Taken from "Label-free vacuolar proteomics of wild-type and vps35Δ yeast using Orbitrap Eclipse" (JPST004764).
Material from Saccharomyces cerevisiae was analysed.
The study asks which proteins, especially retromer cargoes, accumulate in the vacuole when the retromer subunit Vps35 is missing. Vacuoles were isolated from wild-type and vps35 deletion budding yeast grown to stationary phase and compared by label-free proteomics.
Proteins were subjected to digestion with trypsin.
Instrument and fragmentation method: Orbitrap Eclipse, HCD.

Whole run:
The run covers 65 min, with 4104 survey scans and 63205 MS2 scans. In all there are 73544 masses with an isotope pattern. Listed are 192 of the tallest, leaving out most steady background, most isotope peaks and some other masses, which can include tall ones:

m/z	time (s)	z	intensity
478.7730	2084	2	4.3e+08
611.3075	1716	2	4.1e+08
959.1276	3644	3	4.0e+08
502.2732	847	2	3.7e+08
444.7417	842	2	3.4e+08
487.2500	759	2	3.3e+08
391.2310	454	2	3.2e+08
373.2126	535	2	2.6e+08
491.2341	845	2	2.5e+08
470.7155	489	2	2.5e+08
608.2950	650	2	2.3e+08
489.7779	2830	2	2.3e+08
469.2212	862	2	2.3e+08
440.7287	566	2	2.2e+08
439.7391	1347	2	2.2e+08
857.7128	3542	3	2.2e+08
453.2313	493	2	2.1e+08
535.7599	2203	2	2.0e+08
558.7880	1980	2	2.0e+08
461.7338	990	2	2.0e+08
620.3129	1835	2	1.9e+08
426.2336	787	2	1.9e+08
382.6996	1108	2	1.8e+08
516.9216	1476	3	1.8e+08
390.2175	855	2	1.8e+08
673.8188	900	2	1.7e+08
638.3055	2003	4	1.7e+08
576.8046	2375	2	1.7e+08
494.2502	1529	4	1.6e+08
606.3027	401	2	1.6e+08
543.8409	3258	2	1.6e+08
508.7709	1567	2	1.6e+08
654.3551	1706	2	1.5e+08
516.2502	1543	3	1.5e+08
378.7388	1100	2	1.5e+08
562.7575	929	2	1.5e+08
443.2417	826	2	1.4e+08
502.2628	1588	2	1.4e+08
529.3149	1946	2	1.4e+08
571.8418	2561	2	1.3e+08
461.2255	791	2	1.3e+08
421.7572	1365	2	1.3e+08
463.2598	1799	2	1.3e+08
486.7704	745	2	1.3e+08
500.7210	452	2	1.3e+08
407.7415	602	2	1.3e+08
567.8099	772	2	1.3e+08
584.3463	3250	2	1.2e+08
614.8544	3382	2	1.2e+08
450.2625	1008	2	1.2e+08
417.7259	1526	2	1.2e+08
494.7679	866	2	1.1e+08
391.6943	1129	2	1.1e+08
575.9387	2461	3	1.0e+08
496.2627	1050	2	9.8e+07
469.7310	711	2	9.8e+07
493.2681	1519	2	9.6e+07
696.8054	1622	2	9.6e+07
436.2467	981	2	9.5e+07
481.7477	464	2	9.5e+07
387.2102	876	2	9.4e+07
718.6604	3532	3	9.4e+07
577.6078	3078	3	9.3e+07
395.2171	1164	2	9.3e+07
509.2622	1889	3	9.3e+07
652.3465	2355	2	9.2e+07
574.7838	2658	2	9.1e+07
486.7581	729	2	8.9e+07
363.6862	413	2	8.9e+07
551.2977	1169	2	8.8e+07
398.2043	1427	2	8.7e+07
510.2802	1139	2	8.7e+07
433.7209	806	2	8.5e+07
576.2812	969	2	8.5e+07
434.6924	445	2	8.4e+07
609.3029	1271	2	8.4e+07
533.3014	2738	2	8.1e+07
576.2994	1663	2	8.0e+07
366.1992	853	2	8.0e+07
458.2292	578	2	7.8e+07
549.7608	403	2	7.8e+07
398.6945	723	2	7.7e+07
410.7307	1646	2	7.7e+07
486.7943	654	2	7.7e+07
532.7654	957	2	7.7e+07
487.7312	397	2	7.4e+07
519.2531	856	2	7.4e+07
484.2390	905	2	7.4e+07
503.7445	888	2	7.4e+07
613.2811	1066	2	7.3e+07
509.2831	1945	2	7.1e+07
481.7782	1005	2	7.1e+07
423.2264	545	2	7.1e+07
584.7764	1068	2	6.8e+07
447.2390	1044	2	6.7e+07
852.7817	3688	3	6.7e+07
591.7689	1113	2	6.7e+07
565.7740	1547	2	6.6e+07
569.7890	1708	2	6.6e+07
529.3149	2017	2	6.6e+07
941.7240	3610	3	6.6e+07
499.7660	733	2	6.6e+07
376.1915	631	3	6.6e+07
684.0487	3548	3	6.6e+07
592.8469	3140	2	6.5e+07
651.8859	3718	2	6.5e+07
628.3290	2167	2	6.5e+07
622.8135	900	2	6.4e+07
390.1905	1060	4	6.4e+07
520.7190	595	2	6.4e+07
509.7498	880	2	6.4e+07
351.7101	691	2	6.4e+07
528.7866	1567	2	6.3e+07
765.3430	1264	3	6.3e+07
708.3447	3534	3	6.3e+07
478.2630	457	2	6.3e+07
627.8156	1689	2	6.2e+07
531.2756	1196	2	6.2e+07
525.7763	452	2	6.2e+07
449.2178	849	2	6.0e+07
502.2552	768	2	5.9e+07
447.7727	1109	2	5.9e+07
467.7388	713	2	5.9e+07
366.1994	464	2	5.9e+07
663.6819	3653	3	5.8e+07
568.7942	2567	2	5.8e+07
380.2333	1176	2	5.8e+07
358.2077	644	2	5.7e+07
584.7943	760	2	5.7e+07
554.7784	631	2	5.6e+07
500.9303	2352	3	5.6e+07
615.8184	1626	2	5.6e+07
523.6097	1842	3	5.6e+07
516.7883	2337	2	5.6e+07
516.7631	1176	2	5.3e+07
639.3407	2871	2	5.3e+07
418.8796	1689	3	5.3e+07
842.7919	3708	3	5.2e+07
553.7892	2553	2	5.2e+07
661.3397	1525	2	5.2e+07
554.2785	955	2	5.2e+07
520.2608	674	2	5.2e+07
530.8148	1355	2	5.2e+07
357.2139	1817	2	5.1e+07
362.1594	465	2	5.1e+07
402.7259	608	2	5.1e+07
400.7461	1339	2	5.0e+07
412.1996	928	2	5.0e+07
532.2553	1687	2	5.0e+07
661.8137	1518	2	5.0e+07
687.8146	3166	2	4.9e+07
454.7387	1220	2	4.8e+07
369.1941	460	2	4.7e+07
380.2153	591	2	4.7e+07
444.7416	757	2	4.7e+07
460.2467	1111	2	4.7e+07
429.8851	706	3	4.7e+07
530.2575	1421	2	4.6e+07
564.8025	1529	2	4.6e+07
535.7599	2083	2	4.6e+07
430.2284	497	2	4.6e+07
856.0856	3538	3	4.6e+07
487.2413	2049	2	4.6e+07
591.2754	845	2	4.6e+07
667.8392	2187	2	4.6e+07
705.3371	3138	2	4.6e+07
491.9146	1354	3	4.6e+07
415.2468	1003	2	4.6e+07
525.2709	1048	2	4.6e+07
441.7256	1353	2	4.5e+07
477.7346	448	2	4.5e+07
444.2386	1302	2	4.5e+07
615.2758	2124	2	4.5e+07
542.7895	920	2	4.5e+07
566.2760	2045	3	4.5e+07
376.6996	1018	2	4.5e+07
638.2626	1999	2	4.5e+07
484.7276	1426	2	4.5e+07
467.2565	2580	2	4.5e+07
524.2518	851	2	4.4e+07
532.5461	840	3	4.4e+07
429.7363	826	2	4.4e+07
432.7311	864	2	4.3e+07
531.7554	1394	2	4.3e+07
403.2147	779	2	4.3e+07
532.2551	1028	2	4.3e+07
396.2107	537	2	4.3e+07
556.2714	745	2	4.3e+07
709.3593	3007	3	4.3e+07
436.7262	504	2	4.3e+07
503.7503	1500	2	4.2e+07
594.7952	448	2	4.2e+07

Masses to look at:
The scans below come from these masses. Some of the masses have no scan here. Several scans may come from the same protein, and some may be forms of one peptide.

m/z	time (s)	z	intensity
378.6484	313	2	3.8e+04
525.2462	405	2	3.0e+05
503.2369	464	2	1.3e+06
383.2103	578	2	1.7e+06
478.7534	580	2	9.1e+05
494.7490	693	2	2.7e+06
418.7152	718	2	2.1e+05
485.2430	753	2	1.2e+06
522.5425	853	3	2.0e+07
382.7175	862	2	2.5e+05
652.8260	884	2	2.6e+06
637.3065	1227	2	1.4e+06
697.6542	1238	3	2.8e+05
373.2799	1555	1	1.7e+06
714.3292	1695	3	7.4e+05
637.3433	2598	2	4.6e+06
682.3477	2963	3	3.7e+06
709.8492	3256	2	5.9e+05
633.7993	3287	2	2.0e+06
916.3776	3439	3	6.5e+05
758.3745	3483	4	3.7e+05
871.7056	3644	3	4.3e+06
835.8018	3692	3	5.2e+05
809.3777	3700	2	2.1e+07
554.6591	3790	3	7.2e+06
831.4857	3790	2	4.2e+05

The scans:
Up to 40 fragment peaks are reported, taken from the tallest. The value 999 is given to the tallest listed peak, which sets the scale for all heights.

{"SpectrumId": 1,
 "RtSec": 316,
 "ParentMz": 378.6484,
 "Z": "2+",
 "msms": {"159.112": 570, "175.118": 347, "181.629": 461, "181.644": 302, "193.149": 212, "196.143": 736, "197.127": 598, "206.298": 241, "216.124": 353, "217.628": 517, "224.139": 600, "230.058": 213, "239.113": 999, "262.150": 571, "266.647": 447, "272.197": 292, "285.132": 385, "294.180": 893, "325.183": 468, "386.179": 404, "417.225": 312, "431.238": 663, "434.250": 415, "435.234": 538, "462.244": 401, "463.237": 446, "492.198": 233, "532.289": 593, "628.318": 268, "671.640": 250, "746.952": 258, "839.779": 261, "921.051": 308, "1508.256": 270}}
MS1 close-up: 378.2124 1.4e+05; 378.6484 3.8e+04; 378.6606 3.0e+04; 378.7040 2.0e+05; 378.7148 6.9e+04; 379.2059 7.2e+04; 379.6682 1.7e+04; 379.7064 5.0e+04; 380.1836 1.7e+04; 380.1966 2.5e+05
Sequence: not identified

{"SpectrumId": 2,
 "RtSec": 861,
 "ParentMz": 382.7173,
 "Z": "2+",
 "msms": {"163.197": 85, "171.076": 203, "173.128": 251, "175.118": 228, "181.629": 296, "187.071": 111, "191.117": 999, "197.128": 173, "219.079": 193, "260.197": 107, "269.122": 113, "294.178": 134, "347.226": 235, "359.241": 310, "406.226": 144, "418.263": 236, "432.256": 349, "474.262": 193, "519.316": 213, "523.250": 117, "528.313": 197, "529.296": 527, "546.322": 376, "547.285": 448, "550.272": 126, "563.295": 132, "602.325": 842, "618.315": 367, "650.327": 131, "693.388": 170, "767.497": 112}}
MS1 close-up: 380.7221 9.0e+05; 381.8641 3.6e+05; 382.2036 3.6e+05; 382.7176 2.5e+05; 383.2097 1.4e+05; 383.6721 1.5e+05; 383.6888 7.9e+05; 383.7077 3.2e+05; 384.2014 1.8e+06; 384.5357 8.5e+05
Sequence: AFQASIK (very strong)
Interpreted peaks: 191.117 [a2] | 260.197 [y2] | 347.226 [y3] | 418.263 [y4] | 528.313 [y5-H2O] | 529.296 [y5-NH3] | 546.322 [y5] | 618.315 [b6] | 693.388 [y6]

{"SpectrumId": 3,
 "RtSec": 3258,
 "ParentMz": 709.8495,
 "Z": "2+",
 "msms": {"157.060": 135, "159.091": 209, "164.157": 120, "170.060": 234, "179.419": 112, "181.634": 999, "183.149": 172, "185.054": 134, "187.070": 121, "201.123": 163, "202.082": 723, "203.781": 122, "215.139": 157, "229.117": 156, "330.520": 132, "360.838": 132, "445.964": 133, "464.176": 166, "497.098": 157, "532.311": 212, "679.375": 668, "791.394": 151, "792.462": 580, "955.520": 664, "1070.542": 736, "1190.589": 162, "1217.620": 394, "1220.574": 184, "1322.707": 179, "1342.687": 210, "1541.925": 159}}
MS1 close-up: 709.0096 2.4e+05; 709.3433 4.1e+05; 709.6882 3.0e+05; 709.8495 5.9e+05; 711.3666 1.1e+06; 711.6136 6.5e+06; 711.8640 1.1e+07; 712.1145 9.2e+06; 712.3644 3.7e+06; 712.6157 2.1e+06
Sequence: SNFDYLFNSAIK (very strong)
Interpreted peaks: 185.054 [b2-NH3] | 202.082 [b2] | 464.176 [b4] | 532.311 [y5] | 679.375 [y6] | 792.462 [y7] | 955.520 [y8] | 1070.542 [y9] | 1217.620 [y10]

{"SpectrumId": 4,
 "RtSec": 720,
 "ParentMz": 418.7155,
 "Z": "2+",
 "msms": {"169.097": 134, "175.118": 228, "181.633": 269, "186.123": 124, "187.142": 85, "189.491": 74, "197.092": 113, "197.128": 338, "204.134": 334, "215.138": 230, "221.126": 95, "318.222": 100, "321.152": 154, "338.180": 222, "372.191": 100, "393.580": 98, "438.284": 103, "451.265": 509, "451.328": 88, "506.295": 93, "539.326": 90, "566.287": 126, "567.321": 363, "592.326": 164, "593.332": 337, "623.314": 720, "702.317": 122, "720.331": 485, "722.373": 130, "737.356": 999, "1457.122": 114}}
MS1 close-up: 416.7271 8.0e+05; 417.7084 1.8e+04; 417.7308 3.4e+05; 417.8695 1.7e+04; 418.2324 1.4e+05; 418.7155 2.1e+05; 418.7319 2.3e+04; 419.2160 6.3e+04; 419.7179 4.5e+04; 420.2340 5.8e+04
Sequence: VNGDIYR (very strong)
Interpreted peaks: 175.118 [y1] | 186.123 [a2] | 197.092 [b2-NH3] | 321.152 [y2-NH3] | 338.180 [y2] | 451.265 [y3] | 566.287 [y4] | 623.314 [y5] | 720.331 [y6-NH3] | 737.356 [y6]

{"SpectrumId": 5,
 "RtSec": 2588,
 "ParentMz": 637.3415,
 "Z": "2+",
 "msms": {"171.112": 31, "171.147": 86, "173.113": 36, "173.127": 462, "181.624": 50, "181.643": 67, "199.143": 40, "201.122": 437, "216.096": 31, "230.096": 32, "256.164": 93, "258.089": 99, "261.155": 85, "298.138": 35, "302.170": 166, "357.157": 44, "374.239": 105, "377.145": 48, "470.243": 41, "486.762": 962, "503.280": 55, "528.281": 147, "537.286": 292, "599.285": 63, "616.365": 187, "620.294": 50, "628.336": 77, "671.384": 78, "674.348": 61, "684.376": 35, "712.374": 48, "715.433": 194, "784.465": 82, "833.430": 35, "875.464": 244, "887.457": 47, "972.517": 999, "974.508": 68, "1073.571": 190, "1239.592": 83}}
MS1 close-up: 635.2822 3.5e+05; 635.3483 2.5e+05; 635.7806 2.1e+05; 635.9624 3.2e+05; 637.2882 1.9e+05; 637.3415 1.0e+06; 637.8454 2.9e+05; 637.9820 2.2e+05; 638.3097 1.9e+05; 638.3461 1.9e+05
Sequence: SLTPC[Carbamidomethyl]VLELGGK (very strong)
Interpreted peaks: 171.112 [int LG] | 173.127 [a2] | 201.122 [b2] | 230.096 [int PC[Carbamidomethyl]-CO] | 258.089 [int PC[Carbamidomethyl]] | 261.155 [y3] | 302.170 [b3] | 357.157 [int PC[Carbamidomethyl]V] | 374.239 [y4] | 470.243 [int PC[Carbamidomethyl]VL] | 486.762 [y9 2+] | 503.280 [y5] | 528.281 [y10-H2O 2+] | 537.286 [y10 2+] | 599.285 [int PC[Carbamidomethyl]VLE] | 616.365 [y6] | 628.336 [parent-H2O 2+] | 715.433 [y7] | 875.464 [y8] | 972.517 [y9] | 1073.571 [y10]

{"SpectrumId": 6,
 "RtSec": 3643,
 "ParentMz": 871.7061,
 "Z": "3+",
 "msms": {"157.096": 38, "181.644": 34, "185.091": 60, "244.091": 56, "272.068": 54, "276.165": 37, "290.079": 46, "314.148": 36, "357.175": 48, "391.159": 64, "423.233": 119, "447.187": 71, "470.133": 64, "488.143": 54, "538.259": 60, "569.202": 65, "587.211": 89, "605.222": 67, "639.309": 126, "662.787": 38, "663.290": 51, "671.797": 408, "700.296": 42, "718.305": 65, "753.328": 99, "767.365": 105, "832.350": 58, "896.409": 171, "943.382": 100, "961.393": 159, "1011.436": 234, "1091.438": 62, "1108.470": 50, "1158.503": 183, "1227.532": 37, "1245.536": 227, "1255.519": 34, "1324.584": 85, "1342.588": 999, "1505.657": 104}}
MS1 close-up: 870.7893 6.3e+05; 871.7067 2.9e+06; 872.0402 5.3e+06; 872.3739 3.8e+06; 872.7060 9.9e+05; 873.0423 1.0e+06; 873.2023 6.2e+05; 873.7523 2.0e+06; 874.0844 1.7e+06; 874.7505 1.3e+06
Sequence: EC[Carbamidomethyl]ESVLNEFYPSFDEQTDFTR (very strong)
Interpreted peaks: 157.096 [int PS-CO] | 185.091 [int PS] | 244.091 [int NE] | 272.068 [b2-H2O] | 276.165 [y2] | 290.079 [b2] | 357.175 [int LNE] | 391.159 [int NEF] | 423.233 [y3] | 447.187 [int PSFD] | 488.143 [b4-H2O] | 538.259 [y4] | 587.211 [b5-H2O] | 605.222 [b5] | 639.309 [y5] | 662.787 [y11-H2O 2+] | 663.290 [y11-NH3 2+] | 671.797 [y11 2+] | 700.296 [b6-H2O] | 718.305 [b6] | 753.328 [y12 2+] | 767.365 [y6] | 832.350 [b7] | 896.409 [y7] | 943.382 [b8-H2O] | 961.393 [b8] | 1011.436 [y8] | 1091.438 [b9-NH3] | 1108.470 [b9] | 1158.503 [y9] | 1227.532 [y10-H2O] | 1245.536 [y10] | 1324.584 [y11-H2O] | 1342.588 [y11] | 1505.657 [y12]

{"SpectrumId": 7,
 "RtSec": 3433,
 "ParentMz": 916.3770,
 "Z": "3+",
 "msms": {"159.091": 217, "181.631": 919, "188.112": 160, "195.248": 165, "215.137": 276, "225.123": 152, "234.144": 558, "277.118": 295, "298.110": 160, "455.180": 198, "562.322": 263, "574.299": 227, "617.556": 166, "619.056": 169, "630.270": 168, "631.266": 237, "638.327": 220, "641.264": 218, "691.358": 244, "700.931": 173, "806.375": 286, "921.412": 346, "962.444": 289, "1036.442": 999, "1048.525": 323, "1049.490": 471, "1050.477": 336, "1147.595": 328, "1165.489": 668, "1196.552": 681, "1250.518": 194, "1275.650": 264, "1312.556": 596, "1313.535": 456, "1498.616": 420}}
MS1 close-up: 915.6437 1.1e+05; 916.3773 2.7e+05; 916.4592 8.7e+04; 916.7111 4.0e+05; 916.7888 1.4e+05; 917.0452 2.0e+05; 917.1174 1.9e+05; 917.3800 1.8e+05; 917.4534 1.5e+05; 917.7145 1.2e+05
Sequence: ELDDWFNNSQGEFEDDDENTISK (strong)
Interpreted peaks: 159.091 [imm(W)] | 215.137 [a2] | 225.123 [b2-H2O] | 234.144 [y2] | 277.118 [int EF] | 455.180 [b4-H2O] | 562.322 [y5] | 641.264 [b5-H2O] | 691.358 [y6] | 806.375 [y7] | 921.412 [y8] | 1036.442 [y9] | 1165.489 [y10] | 1312.556 [y11] | 1498.616 [y13]

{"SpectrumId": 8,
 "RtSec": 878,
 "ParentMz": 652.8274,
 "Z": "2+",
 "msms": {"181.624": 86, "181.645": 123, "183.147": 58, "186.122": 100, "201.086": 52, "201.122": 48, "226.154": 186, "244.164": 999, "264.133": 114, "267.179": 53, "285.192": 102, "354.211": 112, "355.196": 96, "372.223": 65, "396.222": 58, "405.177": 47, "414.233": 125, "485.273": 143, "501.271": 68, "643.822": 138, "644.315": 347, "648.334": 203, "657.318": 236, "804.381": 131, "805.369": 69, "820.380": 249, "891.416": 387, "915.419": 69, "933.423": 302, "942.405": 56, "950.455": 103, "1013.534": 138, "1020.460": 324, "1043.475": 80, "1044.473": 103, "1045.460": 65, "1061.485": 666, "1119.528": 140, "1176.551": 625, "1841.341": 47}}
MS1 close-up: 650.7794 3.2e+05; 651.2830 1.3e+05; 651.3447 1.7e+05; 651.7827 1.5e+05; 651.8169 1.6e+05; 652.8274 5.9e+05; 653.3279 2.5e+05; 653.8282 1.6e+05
Sequence: KGVEAGDFEQPK (very strong)
Interpreted peaks: 186.122 [b2] | 201.086 [int EA] | 226.154 [y2-H2O] | 244.164 [y2] | 267.179 [b3-H2O] | 285.192 [b3] | 354.211 [y3-H2O] | 355.196 [y3-NH3] | 372.223 [y3] | 396.222 [b4-H2O] | 405.177 [int FEQ] | 414.233 [b4] | 485.273 [b5] | 501.271 [y4] | 643.822 [parent-H2O 2+] | 644.315 [parent-NH3 2+] | 648.334 [y5] | 657.318 [b7] | 804.381 [b8] | 820.380 [y7] | 891.416 [y8] | 915.419 [b9-H2O] | 933.423 [b9] | 1020.460 [y9] | 1043.475 [b10-H2O] | 1044.473 [b10-H2O M+1] | 1061.485 [b10] | 1119.528 [y10] | 1176.551 [y11]

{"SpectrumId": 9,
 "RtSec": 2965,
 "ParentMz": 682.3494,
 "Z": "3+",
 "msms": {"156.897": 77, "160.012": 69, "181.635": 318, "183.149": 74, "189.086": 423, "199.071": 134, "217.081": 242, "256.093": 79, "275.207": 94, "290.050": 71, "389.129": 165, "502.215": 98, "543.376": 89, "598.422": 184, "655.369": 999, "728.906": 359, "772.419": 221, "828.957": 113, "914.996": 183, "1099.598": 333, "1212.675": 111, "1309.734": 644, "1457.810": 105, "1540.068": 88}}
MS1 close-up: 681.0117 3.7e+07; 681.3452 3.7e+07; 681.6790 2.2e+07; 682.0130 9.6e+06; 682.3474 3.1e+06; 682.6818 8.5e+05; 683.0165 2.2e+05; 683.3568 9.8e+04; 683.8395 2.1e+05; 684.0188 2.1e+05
Sequence: DTGDLSFPIDEEQPILKK (very strong)
Interpreted peaks: 189.086 [a2] | 199.071 [b2-H2O] | 217.081 [b2] | 256.093 [b3-H2O] | 275.207 [y2] | 389.129 [b4] | 502.215 [b5] | 598.422 [y5] | 655.369 [y11 2+] | 728.906 [y12 2+] | 772.419 [y13 2+] | 828.957 [y14 2+] | 914.996 [y16 2+] | 1099.598 [y9] | 1212.675 [y10] | 1309.734 [y11]

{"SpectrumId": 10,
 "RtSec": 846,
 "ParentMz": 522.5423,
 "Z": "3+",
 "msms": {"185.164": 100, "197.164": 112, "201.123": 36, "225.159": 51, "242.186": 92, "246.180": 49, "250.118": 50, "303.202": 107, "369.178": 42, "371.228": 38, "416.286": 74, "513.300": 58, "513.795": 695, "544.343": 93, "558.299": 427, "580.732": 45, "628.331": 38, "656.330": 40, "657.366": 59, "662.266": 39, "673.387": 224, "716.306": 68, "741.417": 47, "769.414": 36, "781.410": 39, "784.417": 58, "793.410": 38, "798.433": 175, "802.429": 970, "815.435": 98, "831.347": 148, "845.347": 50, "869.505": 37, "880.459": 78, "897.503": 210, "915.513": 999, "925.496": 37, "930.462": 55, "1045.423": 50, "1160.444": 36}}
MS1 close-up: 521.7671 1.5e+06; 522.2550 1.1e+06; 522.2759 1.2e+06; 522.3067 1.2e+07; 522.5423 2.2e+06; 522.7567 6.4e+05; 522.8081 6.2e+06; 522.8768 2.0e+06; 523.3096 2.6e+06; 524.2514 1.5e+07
Sequence: not identified
Seems to contain ions of: KLEEQLGVK (2+), giving 242.186 [b2] | 246.180 [y2] | 303.202 [y3] | 371.228 [b3] | 416.286 [y4] | 544.343 [y5] | 628.331 [b5] | 673.387 [y6] | 741.417 [b6] | 798.433 [b7] | 802.429 [y7] | 897.503 [b8] | 915.513 [y8]

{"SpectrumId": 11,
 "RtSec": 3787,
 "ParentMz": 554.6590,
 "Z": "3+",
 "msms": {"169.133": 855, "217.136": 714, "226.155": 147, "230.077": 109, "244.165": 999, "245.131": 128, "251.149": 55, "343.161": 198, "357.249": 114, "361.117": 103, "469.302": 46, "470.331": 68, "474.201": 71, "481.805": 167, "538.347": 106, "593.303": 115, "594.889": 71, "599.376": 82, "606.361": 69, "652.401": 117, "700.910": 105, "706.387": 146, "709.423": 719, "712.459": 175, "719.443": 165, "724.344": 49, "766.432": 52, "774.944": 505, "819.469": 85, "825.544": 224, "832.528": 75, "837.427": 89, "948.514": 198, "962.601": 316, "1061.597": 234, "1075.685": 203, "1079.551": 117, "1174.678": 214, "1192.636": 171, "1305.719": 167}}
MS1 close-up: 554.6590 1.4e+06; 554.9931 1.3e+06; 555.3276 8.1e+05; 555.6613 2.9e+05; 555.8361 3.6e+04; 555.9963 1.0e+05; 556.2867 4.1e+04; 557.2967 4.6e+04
Sequence: LMNDILHLIEILPK (very strong)
Interpreted peaks: 217.136 [a2] | 226.155 [y2-H2O] | 230.077 [int ND] | 244.165 [y2] | 245.131 [b2] | 251.149 [int LH] | 343.161 [int NDI] | 357.249 [y3] | 361.117 [int MND] | 469.302 [int LIEI] | 470.331 [y4] | 474.201 [b4] | 481.805 [y8 2+] | 538.347 [y9 2+] | 594.889 [y10 2+] | 599.376 [y5] | 652.401 [y11 2+] | 709.423 [y12 2+] | 712.459 [y6] | 766.432 [y13-NH3 2+] | 774.944 [y13 2+] | 825.544 [y7] | 837.427 [b7] | 962.601 [y8] | 1075.685 [y9] | 1192.636 [b10] | 1305.719 [b11]

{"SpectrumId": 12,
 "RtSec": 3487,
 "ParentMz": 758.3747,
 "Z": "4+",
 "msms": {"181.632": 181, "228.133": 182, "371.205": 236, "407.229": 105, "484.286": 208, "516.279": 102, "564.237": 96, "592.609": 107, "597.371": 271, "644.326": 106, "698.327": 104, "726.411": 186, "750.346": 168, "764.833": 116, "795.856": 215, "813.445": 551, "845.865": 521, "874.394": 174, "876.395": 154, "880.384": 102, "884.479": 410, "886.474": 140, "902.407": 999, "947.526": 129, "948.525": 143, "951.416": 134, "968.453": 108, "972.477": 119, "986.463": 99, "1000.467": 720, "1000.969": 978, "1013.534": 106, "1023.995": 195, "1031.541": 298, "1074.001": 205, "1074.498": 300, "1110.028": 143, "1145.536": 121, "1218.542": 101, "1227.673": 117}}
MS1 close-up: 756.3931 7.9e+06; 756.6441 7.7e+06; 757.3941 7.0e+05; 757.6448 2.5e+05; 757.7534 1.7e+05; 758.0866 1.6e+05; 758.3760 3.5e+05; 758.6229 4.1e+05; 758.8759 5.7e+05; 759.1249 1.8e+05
Sequence: GQDFHIAGE[Carbamidomethyl]SYAGHYIPVFASEILSHK (very weak); alternatively GQDFHIAGESYAGH[Carbamidomethyl]YIPVFASEILSHK (very weak)
Interpreted peaks for the leading candidate: 371.205 [y3] | 407.229 [y7 2+] | 484.286 [y4] | 516.279 [y9 2+] | 597.371 [y5] | 698.327 [b6] | 726.411 [y6] | 813.445 [y7] | 845.865 [b15 2+] | 884.479 [y8] | 902.407 [b16 2+] | 1000.467 [b18 2+] | 1000.969 [b18 2+ M+1] | 1013.534 [y9-H2O] | 1031.541 [y9] | 1074.001 [b19 2+] | 1074.498 [b19 2+ M+1] | 1227.673 [y11]

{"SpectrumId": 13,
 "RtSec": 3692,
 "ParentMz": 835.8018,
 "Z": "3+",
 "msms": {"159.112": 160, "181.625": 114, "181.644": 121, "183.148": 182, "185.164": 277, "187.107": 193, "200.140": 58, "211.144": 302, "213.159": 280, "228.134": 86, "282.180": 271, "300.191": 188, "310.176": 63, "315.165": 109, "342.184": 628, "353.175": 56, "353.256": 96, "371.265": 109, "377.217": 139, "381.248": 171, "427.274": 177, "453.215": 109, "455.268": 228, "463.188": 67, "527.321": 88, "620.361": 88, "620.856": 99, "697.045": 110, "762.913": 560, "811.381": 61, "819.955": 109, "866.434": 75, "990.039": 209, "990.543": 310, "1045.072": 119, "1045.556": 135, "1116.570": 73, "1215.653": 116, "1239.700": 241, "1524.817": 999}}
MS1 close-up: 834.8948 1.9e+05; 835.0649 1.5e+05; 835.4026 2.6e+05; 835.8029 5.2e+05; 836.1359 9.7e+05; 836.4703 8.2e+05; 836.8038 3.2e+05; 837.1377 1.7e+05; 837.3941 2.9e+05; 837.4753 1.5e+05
Sequence: LVSVQPIMIPGMPLEHLQLVYK (strong)
Interpreted peaks: 159.112 [int VS-CO] | 183.148 [int PI-CO] | 185.164 [a2] | 187.107 [int VS] | 200.140 [int VQ-CO] | 211.144 [int PI] | 213.159 [b2] | 228.134 [int VQ] | 282.180 [b3-H2O] | 300.191 [b3] | 310.176 [y2] | 315.165 [int SVQ] | 342.184 [int PIM] | 381.248 [b4-H2O] | 455.268 [int PIMI] | 527.321 [b5] | 620.361 [y10 2+] | 762.913 [y13 2+] | 990.039 [y17 2+] | 990.543 [y17 2+ M+1] | 1045.072 [y18-H2O 2+] | 1045.556 [y18-NH3 2+] | 1239.700 [y10] | 1524.817 [y13]

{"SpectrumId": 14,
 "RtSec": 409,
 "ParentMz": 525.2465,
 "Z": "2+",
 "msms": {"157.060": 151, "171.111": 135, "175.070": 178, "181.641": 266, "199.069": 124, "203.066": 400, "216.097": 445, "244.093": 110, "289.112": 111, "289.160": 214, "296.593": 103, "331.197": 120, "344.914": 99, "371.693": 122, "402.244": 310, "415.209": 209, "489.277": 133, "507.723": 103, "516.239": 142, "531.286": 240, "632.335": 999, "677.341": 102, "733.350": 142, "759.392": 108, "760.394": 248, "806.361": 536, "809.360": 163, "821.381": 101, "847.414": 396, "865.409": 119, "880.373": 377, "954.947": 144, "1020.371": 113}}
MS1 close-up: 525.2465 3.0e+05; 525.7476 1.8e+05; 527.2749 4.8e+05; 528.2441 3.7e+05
Sequence: SDSQTEINR (very strong)
Interpreted peaks: 175.070 [a2] | 203.066 [b2] | 216.097 [int SQ] | 289.160 [y2] | 371.693 [y6-H2O 2+] | 402.244 [y3] | 415.209 [y7-H2O 2+] | 516.239 [parent-H2O 2+] | 531.286 [y4] | 632.335 [y5] | 760.394 [y6] | 847.414 [y7]

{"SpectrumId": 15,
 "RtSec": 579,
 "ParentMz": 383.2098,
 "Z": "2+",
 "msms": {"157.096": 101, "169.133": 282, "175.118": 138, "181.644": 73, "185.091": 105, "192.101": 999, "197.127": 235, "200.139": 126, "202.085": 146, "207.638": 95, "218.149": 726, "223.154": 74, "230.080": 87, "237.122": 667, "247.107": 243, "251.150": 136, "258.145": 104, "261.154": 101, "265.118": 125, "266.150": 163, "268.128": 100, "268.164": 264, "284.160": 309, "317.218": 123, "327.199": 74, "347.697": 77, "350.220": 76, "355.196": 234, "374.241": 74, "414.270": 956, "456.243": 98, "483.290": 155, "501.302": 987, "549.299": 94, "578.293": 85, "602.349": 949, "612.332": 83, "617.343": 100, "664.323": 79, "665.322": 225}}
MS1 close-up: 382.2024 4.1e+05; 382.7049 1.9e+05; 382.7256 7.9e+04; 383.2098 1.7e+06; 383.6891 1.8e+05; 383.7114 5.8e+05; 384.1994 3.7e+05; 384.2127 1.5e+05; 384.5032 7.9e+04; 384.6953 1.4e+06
Sequence: YTSPVAK (very strong)
Interpreted peaks: 157.096 [int SP-CO] | 169.133 [int PV-CO] | 185.091 [int SP] | 197.127 [int PV] | 200.139 [y2-H2O] | 207.638 [y4 2+] | 218.149 [y2] | 237.122 [a2] | 247.107 [b2-H2O] | 265.118 [b2] | 266.150 [int SPV-H2O] | 268.164 [int PVA] | 284.160 [int SPV] | 317.218 [y3] | 355.196 [int SPVA] | 414.270 [y4] | 483.290 [y5-H2O] | 501.302 [y5] | 602.349 [y6]

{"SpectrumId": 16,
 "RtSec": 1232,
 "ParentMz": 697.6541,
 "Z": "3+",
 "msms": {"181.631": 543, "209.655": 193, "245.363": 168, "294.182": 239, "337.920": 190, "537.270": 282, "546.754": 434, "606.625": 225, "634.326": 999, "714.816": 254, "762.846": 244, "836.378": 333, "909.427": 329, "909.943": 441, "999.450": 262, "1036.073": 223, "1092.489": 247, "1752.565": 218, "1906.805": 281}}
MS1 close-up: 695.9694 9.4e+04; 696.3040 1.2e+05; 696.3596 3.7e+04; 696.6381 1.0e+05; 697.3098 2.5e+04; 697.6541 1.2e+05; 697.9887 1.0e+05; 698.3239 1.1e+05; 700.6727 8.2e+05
Sequence: GTDPHRVEAEYGNQGADFK (strong)
Interpreted peaks: 294.182 [y2] | 537.270 [y5] | 546.754 [b10 2+] | 606.625 [y16 3+] | 836.378 [y8] | 909.427 [y16 2+] | 999.450 [y9] | 1092.489 [b10]

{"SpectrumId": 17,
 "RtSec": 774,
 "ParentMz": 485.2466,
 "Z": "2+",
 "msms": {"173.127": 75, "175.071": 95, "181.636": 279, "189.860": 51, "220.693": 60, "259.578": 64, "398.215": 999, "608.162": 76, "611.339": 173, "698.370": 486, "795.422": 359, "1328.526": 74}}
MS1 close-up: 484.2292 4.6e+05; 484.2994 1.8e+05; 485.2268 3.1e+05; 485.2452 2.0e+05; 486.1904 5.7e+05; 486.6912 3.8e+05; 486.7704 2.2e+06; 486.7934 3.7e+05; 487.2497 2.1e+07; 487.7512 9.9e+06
Sequence: SSPSSLTYK (strong)
Interpreted peaks: 175.071 [b2] | 398.215 [y7 2+] | 611.339 [y5] | 698.370 [y6] | 795.422 [y7]

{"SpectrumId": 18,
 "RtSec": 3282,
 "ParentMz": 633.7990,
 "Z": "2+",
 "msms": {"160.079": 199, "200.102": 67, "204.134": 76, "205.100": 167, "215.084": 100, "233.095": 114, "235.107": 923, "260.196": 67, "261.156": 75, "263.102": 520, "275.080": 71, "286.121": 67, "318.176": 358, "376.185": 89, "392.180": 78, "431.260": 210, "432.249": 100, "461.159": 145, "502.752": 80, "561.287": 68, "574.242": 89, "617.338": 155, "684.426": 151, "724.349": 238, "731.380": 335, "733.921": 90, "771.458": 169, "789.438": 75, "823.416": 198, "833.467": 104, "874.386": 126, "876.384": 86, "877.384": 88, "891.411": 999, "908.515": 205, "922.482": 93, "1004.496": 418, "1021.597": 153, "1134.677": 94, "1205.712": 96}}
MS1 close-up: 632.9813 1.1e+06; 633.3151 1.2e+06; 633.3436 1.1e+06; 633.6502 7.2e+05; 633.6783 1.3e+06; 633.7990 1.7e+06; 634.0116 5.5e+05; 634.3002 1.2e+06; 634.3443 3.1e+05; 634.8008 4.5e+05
Sequence: DFIC[Carbamidomethyl]NWLGNK (very strong)
Interpreted peaks: 235.107 [a2] | 261.156 [y2] | 263.102 [b2] | 275.080 [int C[Carbamidomethyl]N] | 318.176 [y3] | 376.185 [b3] | 431.260 [y4] | 461.159 [int C[Carbamidomethyl]NW] | 502.752 [y8 2+] | 574.242 [int IC[Carbamidomethyl]NW] | 617.338 [y5] | 731.380 [y6] | 874.386 [y7-NH3] | 891.411 [y7] | 1004.496 [y8]
Another precursor seems to contribute: NTFNQVGDVVVYEVEGK (3+), giving 204.134 [y2] | 561.287 [y5] | 724.349 [y6] | 823.416 [y7] | 876.384 [b8] | 922.482 [y8]

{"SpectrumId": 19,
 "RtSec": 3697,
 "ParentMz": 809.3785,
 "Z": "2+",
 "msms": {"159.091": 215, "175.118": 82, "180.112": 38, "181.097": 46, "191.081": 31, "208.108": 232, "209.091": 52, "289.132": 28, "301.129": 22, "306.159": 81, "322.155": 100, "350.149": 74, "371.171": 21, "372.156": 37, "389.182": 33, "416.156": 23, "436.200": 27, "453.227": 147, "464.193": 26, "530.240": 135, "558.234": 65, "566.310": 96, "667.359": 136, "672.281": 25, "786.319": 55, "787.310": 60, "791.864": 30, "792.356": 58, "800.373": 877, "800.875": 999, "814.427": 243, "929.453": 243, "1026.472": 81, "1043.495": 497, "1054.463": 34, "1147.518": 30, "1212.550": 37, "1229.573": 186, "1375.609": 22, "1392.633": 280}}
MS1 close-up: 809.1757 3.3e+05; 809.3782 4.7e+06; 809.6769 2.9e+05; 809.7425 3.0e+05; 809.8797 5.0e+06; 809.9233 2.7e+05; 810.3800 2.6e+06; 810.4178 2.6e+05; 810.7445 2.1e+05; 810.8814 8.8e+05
Sequence: QPYWNDFTLFMR (very strong)
Interpreted peaks: 159.091 [imm(W)] | 175.118 [y1] | 208.108 [b2-H2O] | 209.091 [b2-NH3] | 289.132 [y2-NH3] | 301.129 [int WN] | 306.159 [y2] | 322.155 [int YW-CO] | 350.149 [int YW] | 371.171 [b3-H2O] | 372.156 [b3-NH3] | 389.182 [b3] | 416.156 [int WND] | 436.200 [y3-NH3] | 453.227 [y3] | 464.193 [int YWN] | 558.234 [b4-NH3] | 566.310 [y4] | 667.359 [y5] | 672.281 [b5-NH3] | 786.319 [b6-H2O] | 787.310 [b6-NH3] | 800.373 [parent-H2O 2+] | 800.875 [parent-H2O 2+ M+1] | 814.427 [y6] | 929.453 [y7] | 1026.472 [y8-NH3] | 1043.495 [y8] | 1147.518 [b9-H2O] | 1212.550 [y9-NH3] | 1229.573 [y9] | 1375.609 [y10-NH3] | 1392.633 [y10]

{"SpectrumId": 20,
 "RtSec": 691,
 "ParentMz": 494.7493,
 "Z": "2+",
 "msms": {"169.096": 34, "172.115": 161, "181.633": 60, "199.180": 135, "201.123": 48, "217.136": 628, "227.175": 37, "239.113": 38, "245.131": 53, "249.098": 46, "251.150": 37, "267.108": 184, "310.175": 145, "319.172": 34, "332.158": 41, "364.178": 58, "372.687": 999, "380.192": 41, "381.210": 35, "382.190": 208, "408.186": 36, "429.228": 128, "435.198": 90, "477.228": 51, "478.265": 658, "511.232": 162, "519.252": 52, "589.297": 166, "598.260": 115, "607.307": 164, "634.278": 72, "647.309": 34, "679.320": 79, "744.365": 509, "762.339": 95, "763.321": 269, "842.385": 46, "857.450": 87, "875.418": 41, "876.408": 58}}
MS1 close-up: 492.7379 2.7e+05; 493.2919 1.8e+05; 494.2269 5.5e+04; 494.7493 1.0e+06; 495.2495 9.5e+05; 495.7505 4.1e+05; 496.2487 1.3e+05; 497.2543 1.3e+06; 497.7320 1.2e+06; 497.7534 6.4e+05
Sequence: MIHEPAYK (very strong)
Interpreted peaks: 169.096 [int PA] | 217.136 [a2] | 239.113 [int HE-CO] | 245.131 [b2] | 249.098 [int HE-H2O] | 251.150 [int IH] | 267.108 [int HE] | 310.175 [y2] | 332.158 [int PAY] | 364.178 [b3-H2O] | 372.687 [y6 2+] | 380.192 [int IHE] | 381.210 [y3] | 382.190 [b3] | 429.228 [y7 2+] | 435.198 [int HEPA] | 478.265 [y4] | 511.232 [b4] | 589.297 [y5-H2O] | 607.307 [y5] | 679.320 [b6] | 744.365 [y6] | 842.385 [b7] | 857.450 [y7]

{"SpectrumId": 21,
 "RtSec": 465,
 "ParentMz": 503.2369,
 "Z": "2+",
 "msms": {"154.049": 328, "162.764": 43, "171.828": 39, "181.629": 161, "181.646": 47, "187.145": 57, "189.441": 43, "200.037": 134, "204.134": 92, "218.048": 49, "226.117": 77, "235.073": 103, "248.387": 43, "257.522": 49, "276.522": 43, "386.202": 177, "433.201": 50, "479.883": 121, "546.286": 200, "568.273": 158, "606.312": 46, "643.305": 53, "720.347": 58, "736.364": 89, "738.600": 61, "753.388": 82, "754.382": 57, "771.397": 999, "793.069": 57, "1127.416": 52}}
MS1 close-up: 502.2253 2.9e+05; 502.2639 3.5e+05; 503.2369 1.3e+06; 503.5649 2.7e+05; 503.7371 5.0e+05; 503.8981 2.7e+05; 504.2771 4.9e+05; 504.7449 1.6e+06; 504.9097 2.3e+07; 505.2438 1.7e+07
Sequence: SM[Oxidation]PQLNDGK (very strong)
Interpreted peaks: 204.134 [y2] | 226.117 [int PQ] | 235.073 [b2] | 386.202 [y7 2+] | 433.201 [y4] | 546.286 [y5] | 568.273 [int PQLND] | 753.388 [y7-H2O] | 771.397 [y7]

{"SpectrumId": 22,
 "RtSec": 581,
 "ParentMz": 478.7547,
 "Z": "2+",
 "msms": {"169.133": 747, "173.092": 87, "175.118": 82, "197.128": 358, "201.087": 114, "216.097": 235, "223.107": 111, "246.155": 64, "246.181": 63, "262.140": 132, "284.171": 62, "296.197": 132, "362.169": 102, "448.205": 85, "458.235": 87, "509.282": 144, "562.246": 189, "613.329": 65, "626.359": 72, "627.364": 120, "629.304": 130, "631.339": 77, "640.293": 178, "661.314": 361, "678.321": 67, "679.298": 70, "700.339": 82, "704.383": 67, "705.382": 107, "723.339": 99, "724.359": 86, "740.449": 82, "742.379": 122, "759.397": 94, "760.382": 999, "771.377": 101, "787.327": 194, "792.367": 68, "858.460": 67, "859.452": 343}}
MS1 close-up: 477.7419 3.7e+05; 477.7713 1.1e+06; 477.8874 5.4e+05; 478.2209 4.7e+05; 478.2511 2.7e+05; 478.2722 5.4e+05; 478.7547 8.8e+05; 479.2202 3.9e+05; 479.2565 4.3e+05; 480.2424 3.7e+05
Sequence: PVVVNGEDK (very strong)
Interpreted peaks: 169.133 [a2] | 197.128 [b2] | 262.140 [y2] | 296.197 [b3] | 448.205 [y4] | 562.246 [y5] | 661.314 [y6] | 742.379 [y7-H2O] | 760.382 [y7] | 859.452 [y8]

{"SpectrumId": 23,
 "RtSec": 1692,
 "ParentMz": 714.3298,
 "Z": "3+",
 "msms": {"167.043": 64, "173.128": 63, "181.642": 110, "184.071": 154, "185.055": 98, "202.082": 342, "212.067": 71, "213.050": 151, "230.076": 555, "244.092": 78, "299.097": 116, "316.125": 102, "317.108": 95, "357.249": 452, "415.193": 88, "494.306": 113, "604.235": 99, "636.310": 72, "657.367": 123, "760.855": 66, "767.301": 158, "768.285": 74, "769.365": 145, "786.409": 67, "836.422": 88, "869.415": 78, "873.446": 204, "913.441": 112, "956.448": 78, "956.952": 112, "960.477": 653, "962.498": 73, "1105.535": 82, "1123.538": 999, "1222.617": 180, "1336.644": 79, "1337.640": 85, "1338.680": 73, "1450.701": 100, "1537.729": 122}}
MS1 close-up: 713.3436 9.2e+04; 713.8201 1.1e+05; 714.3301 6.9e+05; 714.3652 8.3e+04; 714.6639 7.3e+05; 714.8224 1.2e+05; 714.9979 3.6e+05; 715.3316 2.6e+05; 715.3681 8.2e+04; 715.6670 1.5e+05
Sequence: NDSSSISNNVYSSEYHPIK (very strong)
Interpreted peaks: 202.082 [a2] | 212.067 [b2-H2O] | 213.050 [b2-NH3] | 230.076 [b2] | 299.097 [b3-H2O] | 316.125 [int SNN] | 317.108 [b3] | 357.249 [y3] | 415.193 [int SNNV] | 494.306 [y4] | 657.367 [y5] | 760.855 [y13-NH3 2+] | 769.365 [y13 2+] | 786.409 [y6] | 869.415 [y15 2+] | 873.446 [y7] | 956.448 [y17 2+] | 956.952 [y17 2+ M+1] | 960.477 [y8] | 1105.535 [y9-H2O] | 1123.538 [y9] | 1222.617 [y10] | 1336.644 [y11] | 1337.640 [y11 M+1] | 1450.701 [y12] | 1537.729 [y13]

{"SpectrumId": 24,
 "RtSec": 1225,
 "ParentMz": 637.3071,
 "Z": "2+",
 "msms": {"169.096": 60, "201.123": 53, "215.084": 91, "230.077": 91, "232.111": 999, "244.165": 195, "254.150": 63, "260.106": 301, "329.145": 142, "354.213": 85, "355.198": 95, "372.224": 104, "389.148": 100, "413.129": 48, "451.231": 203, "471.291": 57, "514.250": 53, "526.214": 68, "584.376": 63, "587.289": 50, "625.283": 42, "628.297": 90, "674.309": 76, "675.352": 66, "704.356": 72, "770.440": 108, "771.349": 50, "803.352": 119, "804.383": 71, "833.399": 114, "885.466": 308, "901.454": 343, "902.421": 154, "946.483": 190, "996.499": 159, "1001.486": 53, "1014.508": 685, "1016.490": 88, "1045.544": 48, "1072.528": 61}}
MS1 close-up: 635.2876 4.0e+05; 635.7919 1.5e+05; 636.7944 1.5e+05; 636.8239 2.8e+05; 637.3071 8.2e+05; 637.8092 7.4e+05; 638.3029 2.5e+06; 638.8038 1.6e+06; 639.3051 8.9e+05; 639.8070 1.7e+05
Sequence: C[Carbamidomethyl]VEN[Deamidated]GELVQPK (very strong)
Interpreted peaks: 232.111 [a2] | 244.165 [y2] | 260.106 [b2] | 354.213 [y3-H2O] | 355.198 [y3-NH3] | 372.224 [y3] | 389.148 [b3] | 471.291 [y4] | 584.376 [y5] | 628.297 [parent-H2O 2+] | 770.440 [y7] | 885.466 [y8] | 996.499 [y9-H2O] | 1014.508 [y9]

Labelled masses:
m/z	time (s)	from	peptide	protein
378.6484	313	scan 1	not assigned	-
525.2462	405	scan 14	SDSQTEINR	HFD1
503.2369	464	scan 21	SM[Oxidation]PQLNDGK	HHO1
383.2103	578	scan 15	YTSPVAK	GLO3
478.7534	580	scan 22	PVVVNGEDK	TEF4
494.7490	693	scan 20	MIHEPAYK	HFD1
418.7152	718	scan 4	VNGDIYR	MBA1
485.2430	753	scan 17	SSPSSLTYK	HHO1
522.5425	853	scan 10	not assigned	-
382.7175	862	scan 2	AFQASIK	NTH1
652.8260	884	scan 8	KGVEAGDFEQPK	HHO1
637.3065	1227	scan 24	C[Carbamidomethyl]VEN[Deamidated]GELVQPK	HHO1
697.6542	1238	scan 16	GTDPHRVEAEYGNQGADFK	NTH1
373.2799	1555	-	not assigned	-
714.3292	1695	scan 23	NDSSSISNNVYSSEYHPIK	YDL180W
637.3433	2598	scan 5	SLTPC[Carbamidomethyl]VLELGGK	HFD1
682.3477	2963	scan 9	DTGDLSFPIDEEQPILKK	YDL180W
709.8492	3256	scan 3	SNFDYLFNSAIK	HHO1
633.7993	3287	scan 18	DFIC[Carbamidomethyl]NWLGNK	PRC1
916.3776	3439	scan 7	ELDDWFNNSQGEFEDDDENTISK	YDL180W
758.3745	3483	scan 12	GQDFHIAGE[Carbamidomethyl]SYAGHYIPVFASEILSHK (only a guess)	PRC1, if the peptide is right
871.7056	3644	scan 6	EC[Carbamidomethyl]ESVLNEFYPSFDEQTDFTR	HFD1
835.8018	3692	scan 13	LVSVQPIMIPGMPLEHLQLVYK	MBA1
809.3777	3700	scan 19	QPYWNDFTLFMR	HFD1
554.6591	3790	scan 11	LMNDILHLIEILPK	HFD1
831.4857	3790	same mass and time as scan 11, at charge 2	LMNDILHLIEILPK	HFD1

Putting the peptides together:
- Scans 2 and 16: 2 peptides of Cytosolic neutral trehalase (NTH1, P32356). These scans cover residues 387-393 and 681-699 of its 751 residues.
- Scans 3, 8, 17, 21 and 24: 5 peptides of Histone H1 (HHO1, P53551). These scans cover residues 96-107, 173-181, 187-195, 218-229 and 231-241 of its 258 residues.
- Scans 4 and 13: 2 peptides of Inner membrane mitoribosome receptor MBA1, mitochondrial (MBA1, P38300). These scans cover residues 176-197 and 268-274 of its 278 residues.
- Scans 5, 6, 11, 14, 19 and 20: 6 peptides of Fatty aldehyde dehydrogenase HFD1 (HFD1, Q04458). These scans cover residues 90-103, 229-240, 292-320, 404-412 and 467-478 of its 532 residues.
- Scans 7, 9 and 23: 3 peptides of Uncharacterized membrane protein YDL180W (YDL180W, Q12301). These scans cover residues 221-239, 289-306 and 419-441 of its 547 residues.